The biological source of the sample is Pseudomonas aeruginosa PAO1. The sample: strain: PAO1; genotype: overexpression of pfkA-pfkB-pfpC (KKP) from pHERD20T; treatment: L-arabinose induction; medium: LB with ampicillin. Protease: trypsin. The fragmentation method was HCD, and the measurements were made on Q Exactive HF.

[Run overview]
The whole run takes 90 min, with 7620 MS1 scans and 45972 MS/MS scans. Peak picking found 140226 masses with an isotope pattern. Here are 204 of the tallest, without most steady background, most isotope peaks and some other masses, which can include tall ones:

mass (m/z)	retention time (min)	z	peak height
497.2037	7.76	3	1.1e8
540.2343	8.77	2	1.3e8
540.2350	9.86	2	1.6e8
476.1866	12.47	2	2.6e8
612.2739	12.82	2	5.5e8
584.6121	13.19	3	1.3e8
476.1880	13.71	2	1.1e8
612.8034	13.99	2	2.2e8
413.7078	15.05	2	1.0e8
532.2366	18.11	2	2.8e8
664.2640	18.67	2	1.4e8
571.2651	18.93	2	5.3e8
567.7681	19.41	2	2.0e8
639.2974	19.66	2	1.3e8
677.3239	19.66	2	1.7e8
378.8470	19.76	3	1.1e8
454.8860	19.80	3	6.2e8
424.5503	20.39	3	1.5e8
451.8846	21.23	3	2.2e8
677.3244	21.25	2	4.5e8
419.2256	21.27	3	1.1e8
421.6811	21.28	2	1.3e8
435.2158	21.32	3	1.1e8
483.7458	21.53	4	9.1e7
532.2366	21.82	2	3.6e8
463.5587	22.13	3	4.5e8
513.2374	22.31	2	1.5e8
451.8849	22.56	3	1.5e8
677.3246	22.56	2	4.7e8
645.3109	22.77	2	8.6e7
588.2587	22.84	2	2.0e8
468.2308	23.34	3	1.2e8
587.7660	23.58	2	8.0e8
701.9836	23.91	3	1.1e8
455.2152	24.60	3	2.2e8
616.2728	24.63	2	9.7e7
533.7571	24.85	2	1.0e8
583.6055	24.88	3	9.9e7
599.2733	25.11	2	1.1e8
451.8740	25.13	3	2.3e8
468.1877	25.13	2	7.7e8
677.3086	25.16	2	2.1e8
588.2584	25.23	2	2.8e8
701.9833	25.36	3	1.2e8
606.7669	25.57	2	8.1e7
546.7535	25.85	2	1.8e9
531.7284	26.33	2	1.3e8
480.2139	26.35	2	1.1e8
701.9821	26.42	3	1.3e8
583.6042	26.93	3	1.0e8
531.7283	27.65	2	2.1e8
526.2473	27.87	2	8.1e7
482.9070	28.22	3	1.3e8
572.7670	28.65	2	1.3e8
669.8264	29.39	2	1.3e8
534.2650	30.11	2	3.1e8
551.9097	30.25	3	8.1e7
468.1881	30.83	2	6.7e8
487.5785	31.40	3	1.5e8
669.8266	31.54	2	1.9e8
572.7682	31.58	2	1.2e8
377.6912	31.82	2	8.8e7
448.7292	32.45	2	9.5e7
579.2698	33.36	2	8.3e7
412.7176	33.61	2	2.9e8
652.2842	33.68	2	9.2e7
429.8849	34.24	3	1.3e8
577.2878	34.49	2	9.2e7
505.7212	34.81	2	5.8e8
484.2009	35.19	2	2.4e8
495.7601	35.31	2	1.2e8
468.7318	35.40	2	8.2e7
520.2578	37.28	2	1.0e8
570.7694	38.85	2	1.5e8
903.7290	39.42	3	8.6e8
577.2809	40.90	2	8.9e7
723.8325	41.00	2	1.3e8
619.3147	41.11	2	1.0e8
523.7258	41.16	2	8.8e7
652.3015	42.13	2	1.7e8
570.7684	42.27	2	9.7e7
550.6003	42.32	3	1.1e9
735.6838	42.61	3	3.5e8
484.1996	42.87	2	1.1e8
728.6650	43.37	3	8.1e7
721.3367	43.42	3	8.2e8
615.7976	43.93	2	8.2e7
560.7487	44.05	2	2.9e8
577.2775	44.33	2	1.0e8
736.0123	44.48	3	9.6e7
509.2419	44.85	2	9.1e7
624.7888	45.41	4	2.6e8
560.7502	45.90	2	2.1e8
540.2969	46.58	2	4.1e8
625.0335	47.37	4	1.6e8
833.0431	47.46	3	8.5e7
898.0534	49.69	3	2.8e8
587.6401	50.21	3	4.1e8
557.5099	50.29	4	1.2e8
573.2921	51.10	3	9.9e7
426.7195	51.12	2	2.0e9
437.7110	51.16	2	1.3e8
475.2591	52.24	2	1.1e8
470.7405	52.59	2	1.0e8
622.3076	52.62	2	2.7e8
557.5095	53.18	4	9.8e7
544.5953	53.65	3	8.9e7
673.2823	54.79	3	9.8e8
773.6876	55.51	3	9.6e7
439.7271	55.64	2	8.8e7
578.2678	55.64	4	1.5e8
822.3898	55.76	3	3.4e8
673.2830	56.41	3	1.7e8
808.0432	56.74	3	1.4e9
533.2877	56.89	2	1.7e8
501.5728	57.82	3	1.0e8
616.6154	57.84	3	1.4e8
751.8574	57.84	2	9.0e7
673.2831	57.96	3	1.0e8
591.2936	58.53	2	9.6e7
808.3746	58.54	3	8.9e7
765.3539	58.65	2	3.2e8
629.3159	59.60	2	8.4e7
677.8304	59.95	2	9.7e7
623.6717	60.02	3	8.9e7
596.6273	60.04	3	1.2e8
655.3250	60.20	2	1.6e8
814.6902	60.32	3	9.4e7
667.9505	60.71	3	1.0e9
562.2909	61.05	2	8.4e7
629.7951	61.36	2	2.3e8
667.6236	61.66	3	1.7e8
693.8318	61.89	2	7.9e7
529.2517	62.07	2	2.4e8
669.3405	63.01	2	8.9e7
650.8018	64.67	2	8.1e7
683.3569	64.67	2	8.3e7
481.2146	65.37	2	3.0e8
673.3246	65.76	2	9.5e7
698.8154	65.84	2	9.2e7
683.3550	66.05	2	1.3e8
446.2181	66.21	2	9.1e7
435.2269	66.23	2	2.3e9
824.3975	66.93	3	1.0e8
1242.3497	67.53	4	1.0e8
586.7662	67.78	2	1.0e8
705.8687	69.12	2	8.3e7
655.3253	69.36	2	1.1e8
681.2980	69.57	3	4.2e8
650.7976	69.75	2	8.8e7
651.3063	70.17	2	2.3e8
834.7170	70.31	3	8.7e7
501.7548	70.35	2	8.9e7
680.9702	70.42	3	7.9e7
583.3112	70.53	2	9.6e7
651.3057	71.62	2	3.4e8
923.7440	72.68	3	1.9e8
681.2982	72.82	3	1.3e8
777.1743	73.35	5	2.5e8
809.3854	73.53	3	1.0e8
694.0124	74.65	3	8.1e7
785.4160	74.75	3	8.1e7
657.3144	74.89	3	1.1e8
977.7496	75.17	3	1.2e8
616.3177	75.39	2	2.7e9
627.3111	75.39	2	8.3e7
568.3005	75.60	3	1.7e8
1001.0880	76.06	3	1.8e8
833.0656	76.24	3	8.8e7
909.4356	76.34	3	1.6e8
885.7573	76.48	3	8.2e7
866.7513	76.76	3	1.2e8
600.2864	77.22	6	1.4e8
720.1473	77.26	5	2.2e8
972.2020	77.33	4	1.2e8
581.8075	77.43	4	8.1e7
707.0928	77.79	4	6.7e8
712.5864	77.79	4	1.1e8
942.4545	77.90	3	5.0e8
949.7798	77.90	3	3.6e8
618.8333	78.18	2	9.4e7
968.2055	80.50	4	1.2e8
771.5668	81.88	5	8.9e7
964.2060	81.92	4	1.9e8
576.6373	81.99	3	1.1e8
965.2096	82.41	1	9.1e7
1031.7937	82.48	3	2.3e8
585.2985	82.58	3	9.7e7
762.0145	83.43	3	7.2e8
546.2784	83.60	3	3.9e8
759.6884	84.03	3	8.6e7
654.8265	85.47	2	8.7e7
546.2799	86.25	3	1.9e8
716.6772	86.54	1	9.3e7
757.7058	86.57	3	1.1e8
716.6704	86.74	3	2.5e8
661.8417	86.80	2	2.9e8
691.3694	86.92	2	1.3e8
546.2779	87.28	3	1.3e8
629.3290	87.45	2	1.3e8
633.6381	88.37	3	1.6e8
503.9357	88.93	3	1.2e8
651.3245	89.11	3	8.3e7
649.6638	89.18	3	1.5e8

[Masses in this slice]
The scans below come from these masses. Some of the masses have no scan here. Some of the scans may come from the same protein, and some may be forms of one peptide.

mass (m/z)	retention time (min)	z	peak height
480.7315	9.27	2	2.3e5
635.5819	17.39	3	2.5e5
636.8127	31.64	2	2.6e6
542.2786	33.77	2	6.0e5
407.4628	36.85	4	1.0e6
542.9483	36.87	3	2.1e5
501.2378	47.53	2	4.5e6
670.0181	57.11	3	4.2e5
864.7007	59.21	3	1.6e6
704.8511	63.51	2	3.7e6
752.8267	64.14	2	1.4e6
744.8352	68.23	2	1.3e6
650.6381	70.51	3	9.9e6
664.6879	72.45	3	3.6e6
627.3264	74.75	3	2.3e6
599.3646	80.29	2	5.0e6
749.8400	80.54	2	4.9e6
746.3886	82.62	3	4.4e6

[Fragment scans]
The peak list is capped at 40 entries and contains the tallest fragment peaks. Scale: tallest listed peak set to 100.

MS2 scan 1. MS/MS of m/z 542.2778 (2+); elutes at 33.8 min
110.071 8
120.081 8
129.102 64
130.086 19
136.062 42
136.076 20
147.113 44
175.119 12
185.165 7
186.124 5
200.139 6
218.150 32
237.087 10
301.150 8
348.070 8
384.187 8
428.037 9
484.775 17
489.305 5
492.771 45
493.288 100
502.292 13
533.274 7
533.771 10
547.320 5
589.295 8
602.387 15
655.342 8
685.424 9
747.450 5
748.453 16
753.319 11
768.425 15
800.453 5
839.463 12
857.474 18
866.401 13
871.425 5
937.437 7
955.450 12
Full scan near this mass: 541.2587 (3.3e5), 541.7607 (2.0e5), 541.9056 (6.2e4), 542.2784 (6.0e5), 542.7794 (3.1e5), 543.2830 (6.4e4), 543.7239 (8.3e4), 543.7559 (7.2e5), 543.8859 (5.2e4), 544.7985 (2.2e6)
Fragment annotation:
- 147.113: y1
- 218.150: y2
- 489.305: y5
- 602.387: y6
- 955.450: y9
- 186.124: b2
- 301.150: b3
- 753.319: b7
- 866.401: b8
- 937.437: b9
- 129.102: y1-H2O
- 130.086: y1-NH3
- 200.139: y2-H2O
- 685.424: y7-H3PO4
- 800.453: y8-H3PO4
- 857.474: y9-H3PO4
- 384.187: b4-H3PO4
- 655.342: b7-H3PO4
- 768.425: b8-H3PO4
- 839.463: b9-H3PO4
- 493.288: p-H3PO4(2+)
- 533.274: p-H2O(2+)
Top hit: KGDT[Phospho]LSAIAK - 99%
From: Potassium binding protein Kbp (PA5178, Q9HU11)

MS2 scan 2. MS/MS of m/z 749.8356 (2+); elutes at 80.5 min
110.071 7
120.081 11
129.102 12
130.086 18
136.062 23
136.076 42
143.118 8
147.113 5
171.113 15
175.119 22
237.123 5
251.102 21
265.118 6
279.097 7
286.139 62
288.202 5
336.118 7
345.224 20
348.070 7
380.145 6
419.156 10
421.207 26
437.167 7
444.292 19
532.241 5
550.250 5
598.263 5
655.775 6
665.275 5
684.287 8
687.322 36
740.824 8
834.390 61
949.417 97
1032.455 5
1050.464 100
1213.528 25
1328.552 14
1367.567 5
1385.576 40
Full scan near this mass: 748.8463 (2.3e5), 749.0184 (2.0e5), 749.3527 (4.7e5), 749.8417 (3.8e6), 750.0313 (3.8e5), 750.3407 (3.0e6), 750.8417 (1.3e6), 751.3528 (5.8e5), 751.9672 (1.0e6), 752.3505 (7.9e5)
Fragment annotation:
- 175.119: y1
- 288.202: y2
- 345.224: y3
- 444.292: y4
- 687.322: y5
- 834.390: y6
- 949.417: y7
- 1050.464: y8
- 1213.528: y9
- 1328.552: y10
- 1385.576: y11
- 171.113: b2
- 286.139: b3
- 550.250: b5
- 665.275: b6
- 1032.455: y8-H2O
- 598.263: y9-H2O(2+)
- 655.775: y10-H2O(2+)
- 1367.567: y11-H2O
- 684.287: y11-H2O(2+)
- 532.241: b5-H2O
- 143.118: a2
- 740.824: p-H2O(2+)
- 237.123: internal-YT-CO
- 251.102: internal-DY-CO
- 265.118: internal-YT
- 279.097: internal-DY
- 336.118: internal-GDY
- 380.145: internal-DYT
- 437.167: internal-GDYT
- 120.081: imm F
- 136.076: imm Y
Top hit: IGDYTDFY[Phospho]VGIR - 99%
From: fumarylacetoacetase (fahA, Q9I2A2)

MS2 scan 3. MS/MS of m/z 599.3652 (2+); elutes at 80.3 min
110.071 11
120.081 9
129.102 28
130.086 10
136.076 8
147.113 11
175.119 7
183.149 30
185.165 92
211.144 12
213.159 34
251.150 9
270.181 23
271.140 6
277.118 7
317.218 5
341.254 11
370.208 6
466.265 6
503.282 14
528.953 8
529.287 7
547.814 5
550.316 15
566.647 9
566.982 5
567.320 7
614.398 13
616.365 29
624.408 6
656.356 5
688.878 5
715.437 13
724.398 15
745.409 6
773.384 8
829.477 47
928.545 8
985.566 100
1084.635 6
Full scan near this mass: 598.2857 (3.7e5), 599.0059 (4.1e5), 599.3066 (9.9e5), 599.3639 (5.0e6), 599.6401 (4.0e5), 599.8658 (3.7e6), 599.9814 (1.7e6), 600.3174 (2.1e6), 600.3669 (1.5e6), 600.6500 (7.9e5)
Fragment annotation:
- 147.113: y1
- 317.218: y3
- 503.282: y5
- 616.365: y6
- 715.437: y7
- 829.477: y8
- 928.545: y9
- 985.566: y10
- 1084.635: y11
- 213.159: b2
- 270.181: b3
- 129.102: y1-H2O
- 130.086: y1-NH3
- 466.265: b5-NH3
- 185.165: a2
- 271.140: internal-GVN
- 370.208: internal-VGVN
Top hit: LVGVNVLADAVK - 99%
From: Chaperonin GroEL (groEL, P30718)

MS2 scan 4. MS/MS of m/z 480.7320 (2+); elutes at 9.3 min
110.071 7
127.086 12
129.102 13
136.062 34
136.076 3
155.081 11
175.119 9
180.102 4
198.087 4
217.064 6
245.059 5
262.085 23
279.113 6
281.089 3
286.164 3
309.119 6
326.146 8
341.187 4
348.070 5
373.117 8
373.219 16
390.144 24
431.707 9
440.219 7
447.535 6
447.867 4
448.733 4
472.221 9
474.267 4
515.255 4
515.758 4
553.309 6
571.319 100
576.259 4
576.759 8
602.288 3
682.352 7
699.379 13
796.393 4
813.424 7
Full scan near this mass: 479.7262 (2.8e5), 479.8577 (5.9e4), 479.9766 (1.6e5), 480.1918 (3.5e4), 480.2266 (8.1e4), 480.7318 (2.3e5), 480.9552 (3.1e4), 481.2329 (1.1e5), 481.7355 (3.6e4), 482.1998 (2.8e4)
Fragment annotation:
- 175.119: y1
- 373.219: y3
- 474.267: y4
- 571.319: y5
- 286.164: y5(2+)
- 699.379: y6
- 813.424: y7
- 262.085: b2
- 390.144: b3
- 553.309: y5-H2O
- 682.352: y6-NH3
- 341.187: y6-H2O(2+)
- 796.393: y7-NH3
- 198.087: b2-CH4SO
- 245.059: b2-NH3
- 326.146: b3-CH4SO
- 373.117: b3-NH3
- 448.733: p-CH4SO(2+)
- 472.221: p-NH3(2+)
Top hit: M[Oxidation]NQPTPTR - 99%
From: fumarylacetoacetase (fahA, Q9I2A2)

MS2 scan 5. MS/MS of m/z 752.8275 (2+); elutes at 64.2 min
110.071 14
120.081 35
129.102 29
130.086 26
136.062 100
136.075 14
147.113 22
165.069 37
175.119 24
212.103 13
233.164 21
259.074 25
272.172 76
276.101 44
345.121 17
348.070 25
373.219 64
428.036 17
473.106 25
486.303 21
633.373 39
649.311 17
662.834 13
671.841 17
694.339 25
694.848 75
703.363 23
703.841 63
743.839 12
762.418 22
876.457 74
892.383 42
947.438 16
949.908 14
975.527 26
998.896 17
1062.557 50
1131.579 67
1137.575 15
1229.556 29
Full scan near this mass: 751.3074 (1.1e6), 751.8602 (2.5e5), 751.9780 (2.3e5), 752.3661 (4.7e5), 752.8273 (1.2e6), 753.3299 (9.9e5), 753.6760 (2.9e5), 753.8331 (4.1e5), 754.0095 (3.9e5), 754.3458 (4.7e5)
Fragment annotation:
- 175.119: y1
- 272.172: y2
- 373.219: y3
- 486.303: y4
- 633.373: y5
- 762.418: y6
- 876.457: y7
- 975.527: y8
- 1062.557: y9
- 1229.556: y10
- 276.101: b2
- 1131.579: y10-H3PO4
- 212.103: b2-CH4SO
- 259.074: b2-NH3
- 345.121: b3-H3PO4
- 703.841: p-H3PO4(2+)
- 120.081: imm F
Top hit: M[Oxidation]QS[Phospho]SVNEFLTPR - 98%
From: DNA-directed RNA polymerase subunit alpha (rpoA, O52760)

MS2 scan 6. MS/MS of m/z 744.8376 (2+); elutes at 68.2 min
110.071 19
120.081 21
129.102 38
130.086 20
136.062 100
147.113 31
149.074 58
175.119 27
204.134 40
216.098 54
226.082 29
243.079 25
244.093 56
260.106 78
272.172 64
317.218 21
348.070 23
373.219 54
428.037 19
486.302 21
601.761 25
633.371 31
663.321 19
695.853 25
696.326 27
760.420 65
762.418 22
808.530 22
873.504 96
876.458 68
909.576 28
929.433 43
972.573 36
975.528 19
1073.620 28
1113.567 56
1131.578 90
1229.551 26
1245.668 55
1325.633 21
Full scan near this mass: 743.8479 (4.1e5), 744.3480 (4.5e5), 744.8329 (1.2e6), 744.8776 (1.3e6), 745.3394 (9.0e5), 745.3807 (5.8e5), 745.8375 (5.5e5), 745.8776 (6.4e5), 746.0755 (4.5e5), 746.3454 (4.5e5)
Against scan 5, the neutral mass is about 15.98 Da lighter. Shared peaks include scan 5's y2, y3, y4, y5, y6, y7, y8 and y10.
Fragment annotation:
- 175.119: y1
- 272.172: y2
- 373.219: y3
- 486.302: y4
- 633.371: y5
- 762.418: y6
- 876.458: y7
- 975.528: y8
- 1229.551: y10
- 260.106: b2
- 1131.578: y10-H3PO4
- 243.079: b2-NH3
- 120.081: imm F
Top hit: MQSS[Phospho]VNEFLTPR - 50%; MQS[Phospho]SVNEFLTPR - 45%
Too few site-determining ions to place the modification firmly.
From: DNA-directed RNA polymerase subunit alpha (rpoA, O52760)
Probable second peptide in the scan: NEGDTVLSNELLGK (2+, m/z 744.88): y1 147.113, y2 204.134, b2 244.093, y3 317.218, y7 760.420, y8 873.504, y9 972.573, y10 1073.620, y12 1245.668

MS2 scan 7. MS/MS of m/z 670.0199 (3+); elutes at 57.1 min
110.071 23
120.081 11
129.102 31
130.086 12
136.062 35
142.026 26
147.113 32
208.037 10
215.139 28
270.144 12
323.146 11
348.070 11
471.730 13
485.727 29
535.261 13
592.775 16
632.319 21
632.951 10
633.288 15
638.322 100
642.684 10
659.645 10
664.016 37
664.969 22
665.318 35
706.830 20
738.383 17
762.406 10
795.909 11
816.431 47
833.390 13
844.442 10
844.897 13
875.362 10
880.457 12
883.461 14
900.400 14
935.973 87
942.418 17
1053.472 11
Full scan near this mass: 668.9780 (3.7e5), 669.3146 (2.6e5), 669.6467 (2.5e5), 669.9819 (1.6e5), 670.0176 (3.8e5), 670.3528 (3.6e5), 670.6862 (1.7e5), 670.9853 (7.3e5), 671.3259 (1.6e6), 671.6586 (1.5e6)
Fragment annotation:
- 147.113: y1
- 762.406: y7
- 883.461: y15(2+)
- 129.102: y1-H2O
- 130.086: y1-NH3
- 632.319: y11-NH3(2+)
- 215.139: a2
- 664.016: p-H2O(3+)
- 120.081: imm F
Top hit: EIELKDKFENM[Oxidation]GAQLVK - 60%; none of these - 40%
From: Chaperonin GroEL (groEL, P30718), if the peptide is right

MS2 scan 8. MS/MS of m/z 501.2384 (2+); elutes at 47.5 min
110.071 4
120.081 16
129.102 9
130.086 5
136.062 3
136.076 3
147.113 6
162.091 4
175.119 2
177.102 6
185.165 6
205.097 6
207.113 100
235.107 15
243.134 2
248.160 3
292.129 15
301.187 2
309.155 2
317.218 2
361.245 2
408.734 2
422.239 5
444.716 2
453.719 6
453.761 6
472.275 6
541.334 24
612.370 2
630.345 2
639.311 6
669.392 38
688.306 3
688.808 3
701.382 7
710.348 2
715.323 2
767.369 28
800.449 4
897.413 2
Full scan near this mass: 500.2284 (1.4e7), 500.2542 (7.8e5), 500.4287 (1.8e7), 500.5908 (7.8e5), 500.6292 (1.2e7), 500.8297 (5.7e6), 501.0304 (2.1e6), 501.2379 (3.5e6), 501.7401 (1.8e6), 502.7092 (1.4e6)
Fragment annotation:
- 147.113: y1
- 248.160: y2
- 361.245: y3
- 639.311: y5
- 710.348: y6
- 767.369: y7
- 235.107: b2
- 292.129: b3
- 129.102: y1-H2O
- 130.086: y1-NH3
- 541.334: y5-H3PO4
- 612.370: y6-H3PO4
- 669.392: y7-H3PO4
- 897.413: y8-NH3
- 408.734: y8-H3PO4(2+)
- 207.113: a2
- 177.102: internal-FG-CO
- 205.097: internal-FG
- 120.081: imm F
Top hit: SFGAPT[Phospho]ITK - 99%
From: Chaperonin GroEL (groEL, P30718)

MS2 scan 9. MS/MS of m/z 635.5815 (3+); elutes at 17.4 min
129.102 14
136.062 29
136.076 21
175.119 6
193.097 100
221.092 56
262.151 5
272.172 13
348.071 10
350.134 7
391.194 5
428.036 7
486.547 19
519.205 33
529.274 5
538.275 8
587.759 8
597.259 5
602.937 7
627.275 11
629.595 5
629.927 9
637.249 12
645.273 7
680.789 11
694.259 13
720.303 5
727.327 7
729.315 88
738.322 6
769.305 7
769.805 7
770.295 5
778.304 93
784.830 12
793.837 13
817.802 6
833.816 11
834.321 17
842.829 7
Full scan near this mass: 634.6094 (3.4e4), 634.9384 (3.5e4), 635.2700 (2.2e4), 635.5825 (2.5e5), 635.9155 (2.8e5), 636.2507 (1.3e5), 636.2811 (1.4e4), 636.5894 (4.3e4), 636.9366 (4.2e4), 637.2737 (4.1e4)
Fragment annotation:
- 175.119: y1
- 262.151: y2
- 391.194: y3
- 694.259: y11(2+)
- 778.304: y13(2+)
- 519.205: y13(3+)
- 842.829: y14(2+)
- 221.092: b2
- 350.134: b3
- 587.759: y10-H3PO4(2+)
- 645.273: y11-H3PO4(2+)
- 680.789: y12-H3PO4(2+)
- 729.315: y13-H3PO4(2+)
- 769.305: y13-H2O(2+)
- 793.837: y14-H3PO4(2+)
- 833.816: y14-H2O(2+)
- 193.097: a2
- 136.076: imm Y
- 769.805: y13-H2O(2+) M+1
- 834.321: y14-H2O(2+) M+1
Top hit: GYEPADARQS[Phospho]DEDESR - 98%
From: DNA-directed RNA polymerase subunit alpha (rpoA, O52760)

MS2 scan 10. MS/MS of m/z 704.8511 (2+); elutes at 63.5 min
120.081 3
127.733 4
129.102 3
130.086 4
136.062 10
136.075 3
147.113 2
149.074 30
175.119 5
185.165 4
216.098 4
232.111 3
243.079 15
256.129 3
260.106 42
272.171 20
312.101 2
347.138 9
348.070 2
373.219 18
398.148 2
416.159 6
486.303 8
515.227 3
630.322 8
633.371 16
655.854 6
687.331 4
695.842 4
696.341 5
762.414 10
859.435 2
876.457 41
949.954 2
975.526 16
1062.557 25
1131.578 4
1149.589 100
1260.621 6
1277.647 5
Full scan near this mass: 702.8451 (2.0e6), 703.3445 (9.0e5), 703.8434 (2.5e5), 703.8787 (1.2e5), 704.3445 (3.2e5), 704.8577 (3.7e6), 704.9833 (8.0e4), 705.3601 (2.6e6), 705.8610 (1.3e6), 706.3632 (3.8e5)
Compared with scan 5, the neutral mass is about 95.95 Da lighter. Shared peaks include scan 5's y2, y3, y4, y5, y6, y7, y8 and y9.
Fragment annotation:
- 175.119: y1
- 272.171: y2
- 373.219: y3
- 486.303: y4
- 633.371: y5
- 762.414: y6
- 876.457: y7
- 975.526: y8
- 1062.557: y9
- 1149.589: y10
- 1277.647: y11
- 260.106: b2
- 347.138: b3
- 859.435: y7-NH3
- 1131.578: y10-H2O
- 1260.621: y11-NH3
- 630.322: y11-H2O(2+)
- 243.079: b2-NH3
- 416.159: b4-H2O
- 515.227: b5-H2O
- 232.111: a2
- 695.842: p-H2O(2+)
- 216.098: internal-QS
- 120.081: imm F
- 696.341: p-H2O(2+) M+1
Top hit: MQSSVNEFLTPR - 99%
From: DNA-directed RNA polymerase subunit alpha (rpoA, O52760)

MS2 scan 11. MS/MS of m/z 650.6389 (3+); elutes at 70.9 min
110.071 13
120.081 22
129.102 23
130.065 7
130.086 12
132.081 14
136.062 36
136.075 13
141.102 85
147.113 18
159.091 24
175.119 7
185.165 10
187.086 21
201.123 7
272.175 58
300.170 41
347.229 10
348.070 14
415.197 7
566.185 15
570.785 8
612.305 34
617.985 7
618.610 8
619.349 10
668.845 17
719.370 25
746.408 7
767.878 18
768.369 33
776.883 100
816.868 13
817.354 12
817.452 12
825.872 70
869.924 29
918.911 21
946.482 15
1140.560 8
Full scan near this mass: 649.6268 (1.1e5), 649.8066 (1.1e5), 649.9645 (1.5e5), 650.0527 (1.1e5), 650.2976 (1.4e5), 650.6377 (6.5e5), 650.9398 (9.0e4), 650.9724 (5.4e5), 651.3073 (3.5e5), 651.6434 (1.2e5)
Fragment annotation:
- 147.113: y1
- 347.229: y3
- 746.408: y7
- 946.482: y9
- 1140.560: y11
- 570.785: y11(2+)
- 825.872: y15(2+)
- 918.911: y16(2+)
- 300.170: b2
- 415.197: b3
- 129.102: y1-H2O
- 130.086: y1-NH3
- 612.305: y12-H3PO4(2+)
- 668.845: y13-H3PO4(2+)
- 719.370: y14-H3PO4(2+)
- 776.883: y15-H3PO4(2+)
- 816.868: y15-H2O(2+)
- 817.354: y15-NH3(2+)
- 869.924: y16-H3PO4(2+)
- 272.175: a2
- 617.985: p-H3PO4(3+)
- 201.123: internal-SL
- 110.071: imm H
- 159.091: imm W
Top hit: LWDTLT[Phospho]GHEAQAAESLK - 99%
From: Potassium binding protein Kbp (PA5178, Q9HU11)

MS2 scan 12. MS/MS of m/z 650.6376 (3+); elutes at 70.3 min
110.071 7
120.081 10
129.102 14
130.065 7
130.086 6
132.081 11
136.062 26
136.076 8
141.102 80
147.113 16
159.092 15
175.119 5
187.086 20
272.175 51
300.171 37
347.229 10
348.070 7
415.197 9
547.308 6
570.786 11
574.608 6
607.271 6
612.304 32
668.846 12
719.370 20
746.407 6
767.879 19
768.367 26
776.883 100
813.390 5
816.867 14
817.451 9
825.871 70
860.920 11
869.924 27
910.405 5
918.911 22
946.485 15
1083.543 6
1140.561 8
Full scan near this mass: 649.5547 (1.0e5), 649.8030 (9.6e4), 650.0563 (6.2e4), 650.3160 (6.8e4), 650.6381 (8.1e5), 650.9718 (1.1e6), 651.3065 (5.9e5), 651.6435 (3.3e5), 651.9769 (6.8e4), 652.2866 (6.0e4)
Same precursor as scan 11. The peaks in common include that scan's y1, y3, y7, y9, y11, y11(2+), y15(2+) and y16(2+).
Fragment annotation:
- 147.113: y1
- 347.229: y3
- 547.308: y5
- 746.407: y7
- 946.485: y9
- 1083.543: y10
- 1140.561: y11
- 570.786: y11(2+)
- 825.871: y15(2+)
- 918.911: y16(2+)
- 300.171: b2
- 415.197: b3
- 129.102: y1-H2O
- 130.086: y1-NH3
- 612.304: y12-H3PO4(2+)
- 668.846: y13-H3PO4(2+)
- 719.370: y14-H3PO4(2+)
- 776.883: y15-H3PO4(2+)
- 816.867: y15-H2O(2+)
- 869.924: y16-H3PO4(2+)
- 910.405: y16-NH3(2+)
- 272.175: a2
- 110.071: imm H
- 159.092: imm W
Top hit: LWDTLT[Phospho]GHEAQAAESLK - 99%
From: Potassium binding protein Kbp (PA5178, Q9HU11)

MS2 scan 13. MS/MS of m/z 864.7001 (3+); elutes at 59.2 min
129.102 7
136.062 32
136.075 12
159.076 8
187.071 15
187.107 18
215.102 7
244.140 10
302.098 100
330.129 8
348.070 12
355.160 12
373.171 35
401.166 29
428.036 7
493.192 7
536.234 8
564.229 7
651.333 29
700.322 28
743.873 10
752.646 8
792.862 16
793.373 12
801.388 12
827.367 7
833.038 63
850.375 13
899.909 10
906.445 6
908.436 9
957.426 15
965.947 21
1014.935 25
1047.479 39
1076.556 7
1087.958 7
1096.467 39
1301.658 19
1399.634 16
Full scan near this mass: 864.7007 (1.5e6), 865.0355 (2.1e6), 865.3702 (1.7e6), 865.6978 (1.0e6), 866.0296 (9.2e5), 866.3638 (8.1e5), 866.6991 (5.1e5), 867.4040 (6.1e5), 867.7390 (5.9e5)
Fragment annotation:
- 1399.634: y12
- 700.322: y12(2+)
- 792.862: y14(2+)
- 850.375: y15(2+)
- 899.909: y16(2+)
- 957.426: y17(2+)
- 1014.935: y18(2+)
- 1096.467: y19(2+)
- 187.071: b2
- 302.098: b3
- 401.166: b4
- 564.229: b5
- 244.140: y2-H3PO4
- 906.445: y8-H3PO4
- 1076.556: y10-H3PO4
- 1301.658: y12-H3PO4
- 651.333: y12-H3PO4(2+)
- 743.873: y14-H3PO4(2+)
- 801.388: y15-H3PO4(2+)
- 908.436: y17-H3PO4(2+)
- 965.947: y18-H3PO4(2+)
- 1047.479: y19-H3PO4(2+)
- 1087.958: y19-NH3(2+)
- 159.076: a2
- 373.171: a4
- 536.234: a5
- 187.107: internal-DV-CO
- 215.102: internal-DV
- 330.129: internal-DDV
- 493.192: internal-DDVY
- 136.075: imm Y
Top hit: ADDVYDDVDGQPQGLTGNDFKS[Phospho]R - 90%; ADDVYDDVDGQPQGLT[Phospho]GNDFKSR - 10%
Too few site-determining ions to place the modification firmly.
From: Porin B (oprB, Q51485)

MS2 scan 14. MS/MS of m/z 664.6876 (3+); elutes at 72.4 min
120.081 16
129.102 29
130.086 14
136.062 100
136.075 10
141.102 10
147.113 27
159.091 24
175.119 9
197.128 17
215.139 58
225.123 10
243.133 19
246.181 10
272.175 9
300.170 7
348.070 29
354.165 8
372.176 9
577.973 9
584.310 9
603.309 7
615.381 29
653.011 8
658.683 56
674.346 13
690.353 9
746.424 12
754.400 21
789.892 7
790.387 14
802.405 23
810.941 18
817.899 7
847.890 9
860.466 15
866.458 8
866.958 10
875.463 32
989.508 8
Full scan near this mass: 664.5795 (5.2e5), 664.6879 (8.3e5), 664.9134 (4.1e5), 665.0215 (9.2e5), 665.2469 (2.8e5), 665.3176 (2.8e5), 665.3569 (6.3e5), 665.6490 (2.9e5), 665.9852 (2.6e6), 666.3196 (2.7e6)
Fragment annotation:
- 147.113: y1
- 246.181: y2
- 615.381: y6
- 746.424: y7
- 860.466: y8
- 989.508: y9
- 690.353: y12(2+)
- 754.400: y13(2+)
- 810.941: y14(2+)
- 875.463: y15(2+)
- 243.133: b2
- 372.176: b3
- 129.102: y1-H2O
- 130.086: y1-NH3
- 866.458: y15-H2O(2+)
- 866.958: y15-NH3(2+)
- 225.123: b2-H2O
- 354.165: b3-H2O
- 215.139: a2
- 658.683: p-H2O(3+)
- 120.081: imm F
Top hit: EIELKDKFENMGAQLVK - 99%
From: Chaperonin GroEL (groEL, P30718)

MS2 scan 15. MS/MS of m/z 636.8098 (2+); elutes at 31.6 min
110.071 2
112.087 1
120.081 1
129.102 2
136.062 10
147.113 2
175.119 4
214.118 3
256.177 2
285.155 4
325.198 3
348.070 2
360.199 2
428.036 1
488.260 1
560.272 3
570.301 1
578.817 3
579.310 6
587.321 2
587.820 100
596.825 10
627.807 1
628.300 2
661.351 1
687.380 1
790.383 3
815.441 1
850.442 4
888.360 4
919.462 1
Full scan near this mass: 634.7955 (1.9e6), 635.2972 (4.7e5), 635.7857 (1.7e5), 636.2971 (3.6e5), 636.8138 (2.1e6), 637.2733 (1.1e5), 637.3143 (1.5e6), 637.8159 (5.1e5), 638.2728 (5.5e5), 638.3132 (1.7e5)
Fragment annotation:
- 175.119: y1
- 360.199: y3
- 687.380: y6
- 850.442: y7
- 256.177: b2
- 570.301: y5-H2O
- 919.462: y8-H3PO4
- 325.198: b3-H3PO4
- 488.260: b4-H3PO4
- 815.441: b7-H3PO4
- 587.820: p-H3PO4(2+)
- 627.807: p-H2O(2+)
- 628.300: p-NH3(2+)
- 112.087: imm R-NH3
Top hit: RVS[Phospho]YVVENAR - 99%
From: DNA-directed RNA polymerase subunit alpha (rpoA, O52760)

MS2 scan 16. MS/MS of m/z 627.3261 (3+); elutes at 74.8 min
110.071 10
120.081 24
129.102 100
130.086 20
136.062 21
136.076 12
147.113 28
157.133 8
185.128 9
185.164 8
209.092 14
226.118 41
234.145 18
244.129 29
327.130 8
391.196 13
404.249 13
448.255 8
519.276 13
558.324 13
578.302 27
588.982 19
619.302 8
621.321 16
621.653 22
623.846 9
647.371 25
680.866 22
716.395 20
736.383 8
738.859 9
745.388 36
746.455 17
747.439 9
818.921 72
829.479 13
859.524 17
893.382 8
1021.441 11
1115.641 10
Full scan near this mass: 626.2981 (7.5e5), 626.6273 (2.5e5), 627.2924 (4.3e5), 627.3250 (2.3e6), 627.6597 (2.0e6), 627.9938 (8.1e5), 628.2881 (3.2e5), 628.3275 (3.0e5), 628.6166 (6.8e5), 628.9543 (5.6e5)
Fragment annotation:
- 147.113: y1
- 234.145: y2
- 404.249: y4
- 519.276: y5
- 647.371: y6
- 859.524: y8
- 1115.641: y11
- 558.324: y11(2+)
- 623.846: y12(2+)
- 680.866: y13(2+)
- 745.388: y14(2+)
- 818.921: y15(2+)
- 588.982: y16(3+)
- 244.129: b2
- 391.196: b3
- 893.382: b8
- 1021.441: b9
- 738.859: b13(2+)
- 129.102: y1-H2O
- 130.086: y1-NH3
- 736.383: y14-H2O(2+)
- 226.118: b2-H2O
- 621.321: p-H2O(3+)
- 621.653: p-NH3(3+)
- 120.081: imm F
Top hit: DKFENMGAQLVKDVASK - 99%
From: Chaperonin GroEL (groEL, P30718)

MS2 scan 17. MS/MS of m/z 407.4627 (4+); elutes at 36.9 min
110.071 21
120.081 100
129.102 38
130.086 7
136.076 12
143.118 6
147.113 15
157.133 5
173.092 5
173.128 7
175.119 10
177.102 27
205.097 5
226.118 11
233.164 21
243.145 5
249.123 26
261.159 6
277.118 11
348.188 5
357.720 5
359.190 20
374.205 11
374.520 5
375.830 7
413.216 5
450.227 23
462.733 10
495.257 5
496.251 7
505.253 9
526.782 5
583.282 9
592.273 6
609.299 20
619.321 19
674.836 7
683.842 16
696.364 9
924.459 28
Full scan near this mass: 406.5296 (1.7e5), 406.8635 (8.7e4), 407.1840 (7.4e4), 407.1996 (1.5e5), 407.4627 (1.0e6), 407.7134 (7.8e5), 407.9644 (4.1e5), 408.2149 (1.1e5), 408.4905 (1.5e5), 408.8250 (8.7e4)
Fragment annotation:
- 147.113: y1
- 359.190: y3
- 496.251: y4
- 583.282: y5
- 696.364: y6
- 924.459: y8
- 462.733: y8(2+)
- 526.782: y9(2+)
- 619.321: y11(2+)
- 413.216: y11(3+)
- 683.842: y12(2+)
- 505.253: y13(3+)
- 261.159: b2
- 129.102: y1-H2O
- 130.086: y1-NH3
- 674.836: b12-NH3(2+)
- 233.164: a2
- 243.145: internal-NK
- 249.123: internal-FE-CO
- 277.118: internal-FE
- 110.071: imm H
- 120.081: imm F
Top hit: IFEANKPMLSHPDK - 99%
From: Potassium binding protein Kbp (PA5178, Q9HU11)

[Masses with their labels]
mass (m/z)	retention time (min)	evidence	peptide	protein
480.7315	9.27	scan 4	M[Oxidation]NQPTPTR	fahA
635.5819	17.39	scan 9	GYEPADARQS[Phospho]DEDESR	rpoA
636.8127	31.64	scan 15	RVS[Phospho]YVVENAR	rpoA
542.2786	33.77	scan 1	KGDT[Phospho]LSAIAK	Potassium binding protein Kbp (Q9HU11)
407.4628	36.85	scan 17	IFEANKPMLSHPDK	Potassium binding protein Kbp (Q9HU11)
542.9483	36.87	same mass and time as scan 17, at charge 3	IFEANKPMLSHPDK	Potassium binding protein Kbp (Q9HU11)
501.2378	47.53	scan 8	SFGAPT[Phospho]ITK	groEL
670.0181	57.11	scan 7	EIELKDKFENM[Oxidation]GAQLVK (uncertain)	groEL, if the peptide is right
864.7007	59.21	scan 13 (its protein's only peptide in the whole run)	ADDVYDDVDGQPQGLTGNDFKS[Phospho]R (site uncertain)	oprB (rests on one peptide)
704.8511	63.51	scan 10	MQSSVNEFLTPR	rpoA
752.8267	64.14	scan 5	M[Oxidation]QS[Phospho]SVNEFLTPR	rpoA
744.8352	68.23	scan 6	MQSS[Phospho]VNEFLTPR (site uncertain)	rpoA
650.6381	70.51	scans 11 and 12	LWDTLT[Phospho]GHEAQAAESLK	Potassium binding protein Kbp (Q9HU11)
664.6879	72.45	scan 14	EIELKDKFENMGAQLVK	groEL
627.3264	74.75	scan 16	DKFENMGAQLVKDVASK	groEL
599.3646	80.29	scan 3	LVGVNVLADAVK	groEL
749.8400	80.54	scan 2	IGDYTDFY[Phospho]VGIR	fahA
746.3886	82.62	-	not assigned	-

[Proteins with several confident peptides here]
- Scans 1, 11, 12 and 17: 3 peptides of Potassium binding protein Kbp (PA5178, Q9HU11). These scans cover residues 14-30, 100-109 and 121-134 of its 145 residues.
- Scans 2 and 4: 2 peptides of fumarylacetoacetase (fahA, Q9I2A2). These scans cover residues 1-8 and 122-133 of its 432 residues.
- Scans 3, 8, 14 and 16: 4 peptides of Chaperonin GroEL (groEL, P30718). These scans cover residues 17-28, 43-51 and 59-80 of its 547 residues. Scan 7 may belong here too.
- Scans 5, 6, 9, 10 and 15: 3 peptides of DNA-directed RNA polymerase subunit alpha (rpoA, O52760). These scans cover residues 1-12, 150-165 and 181-190 of its 333 residues.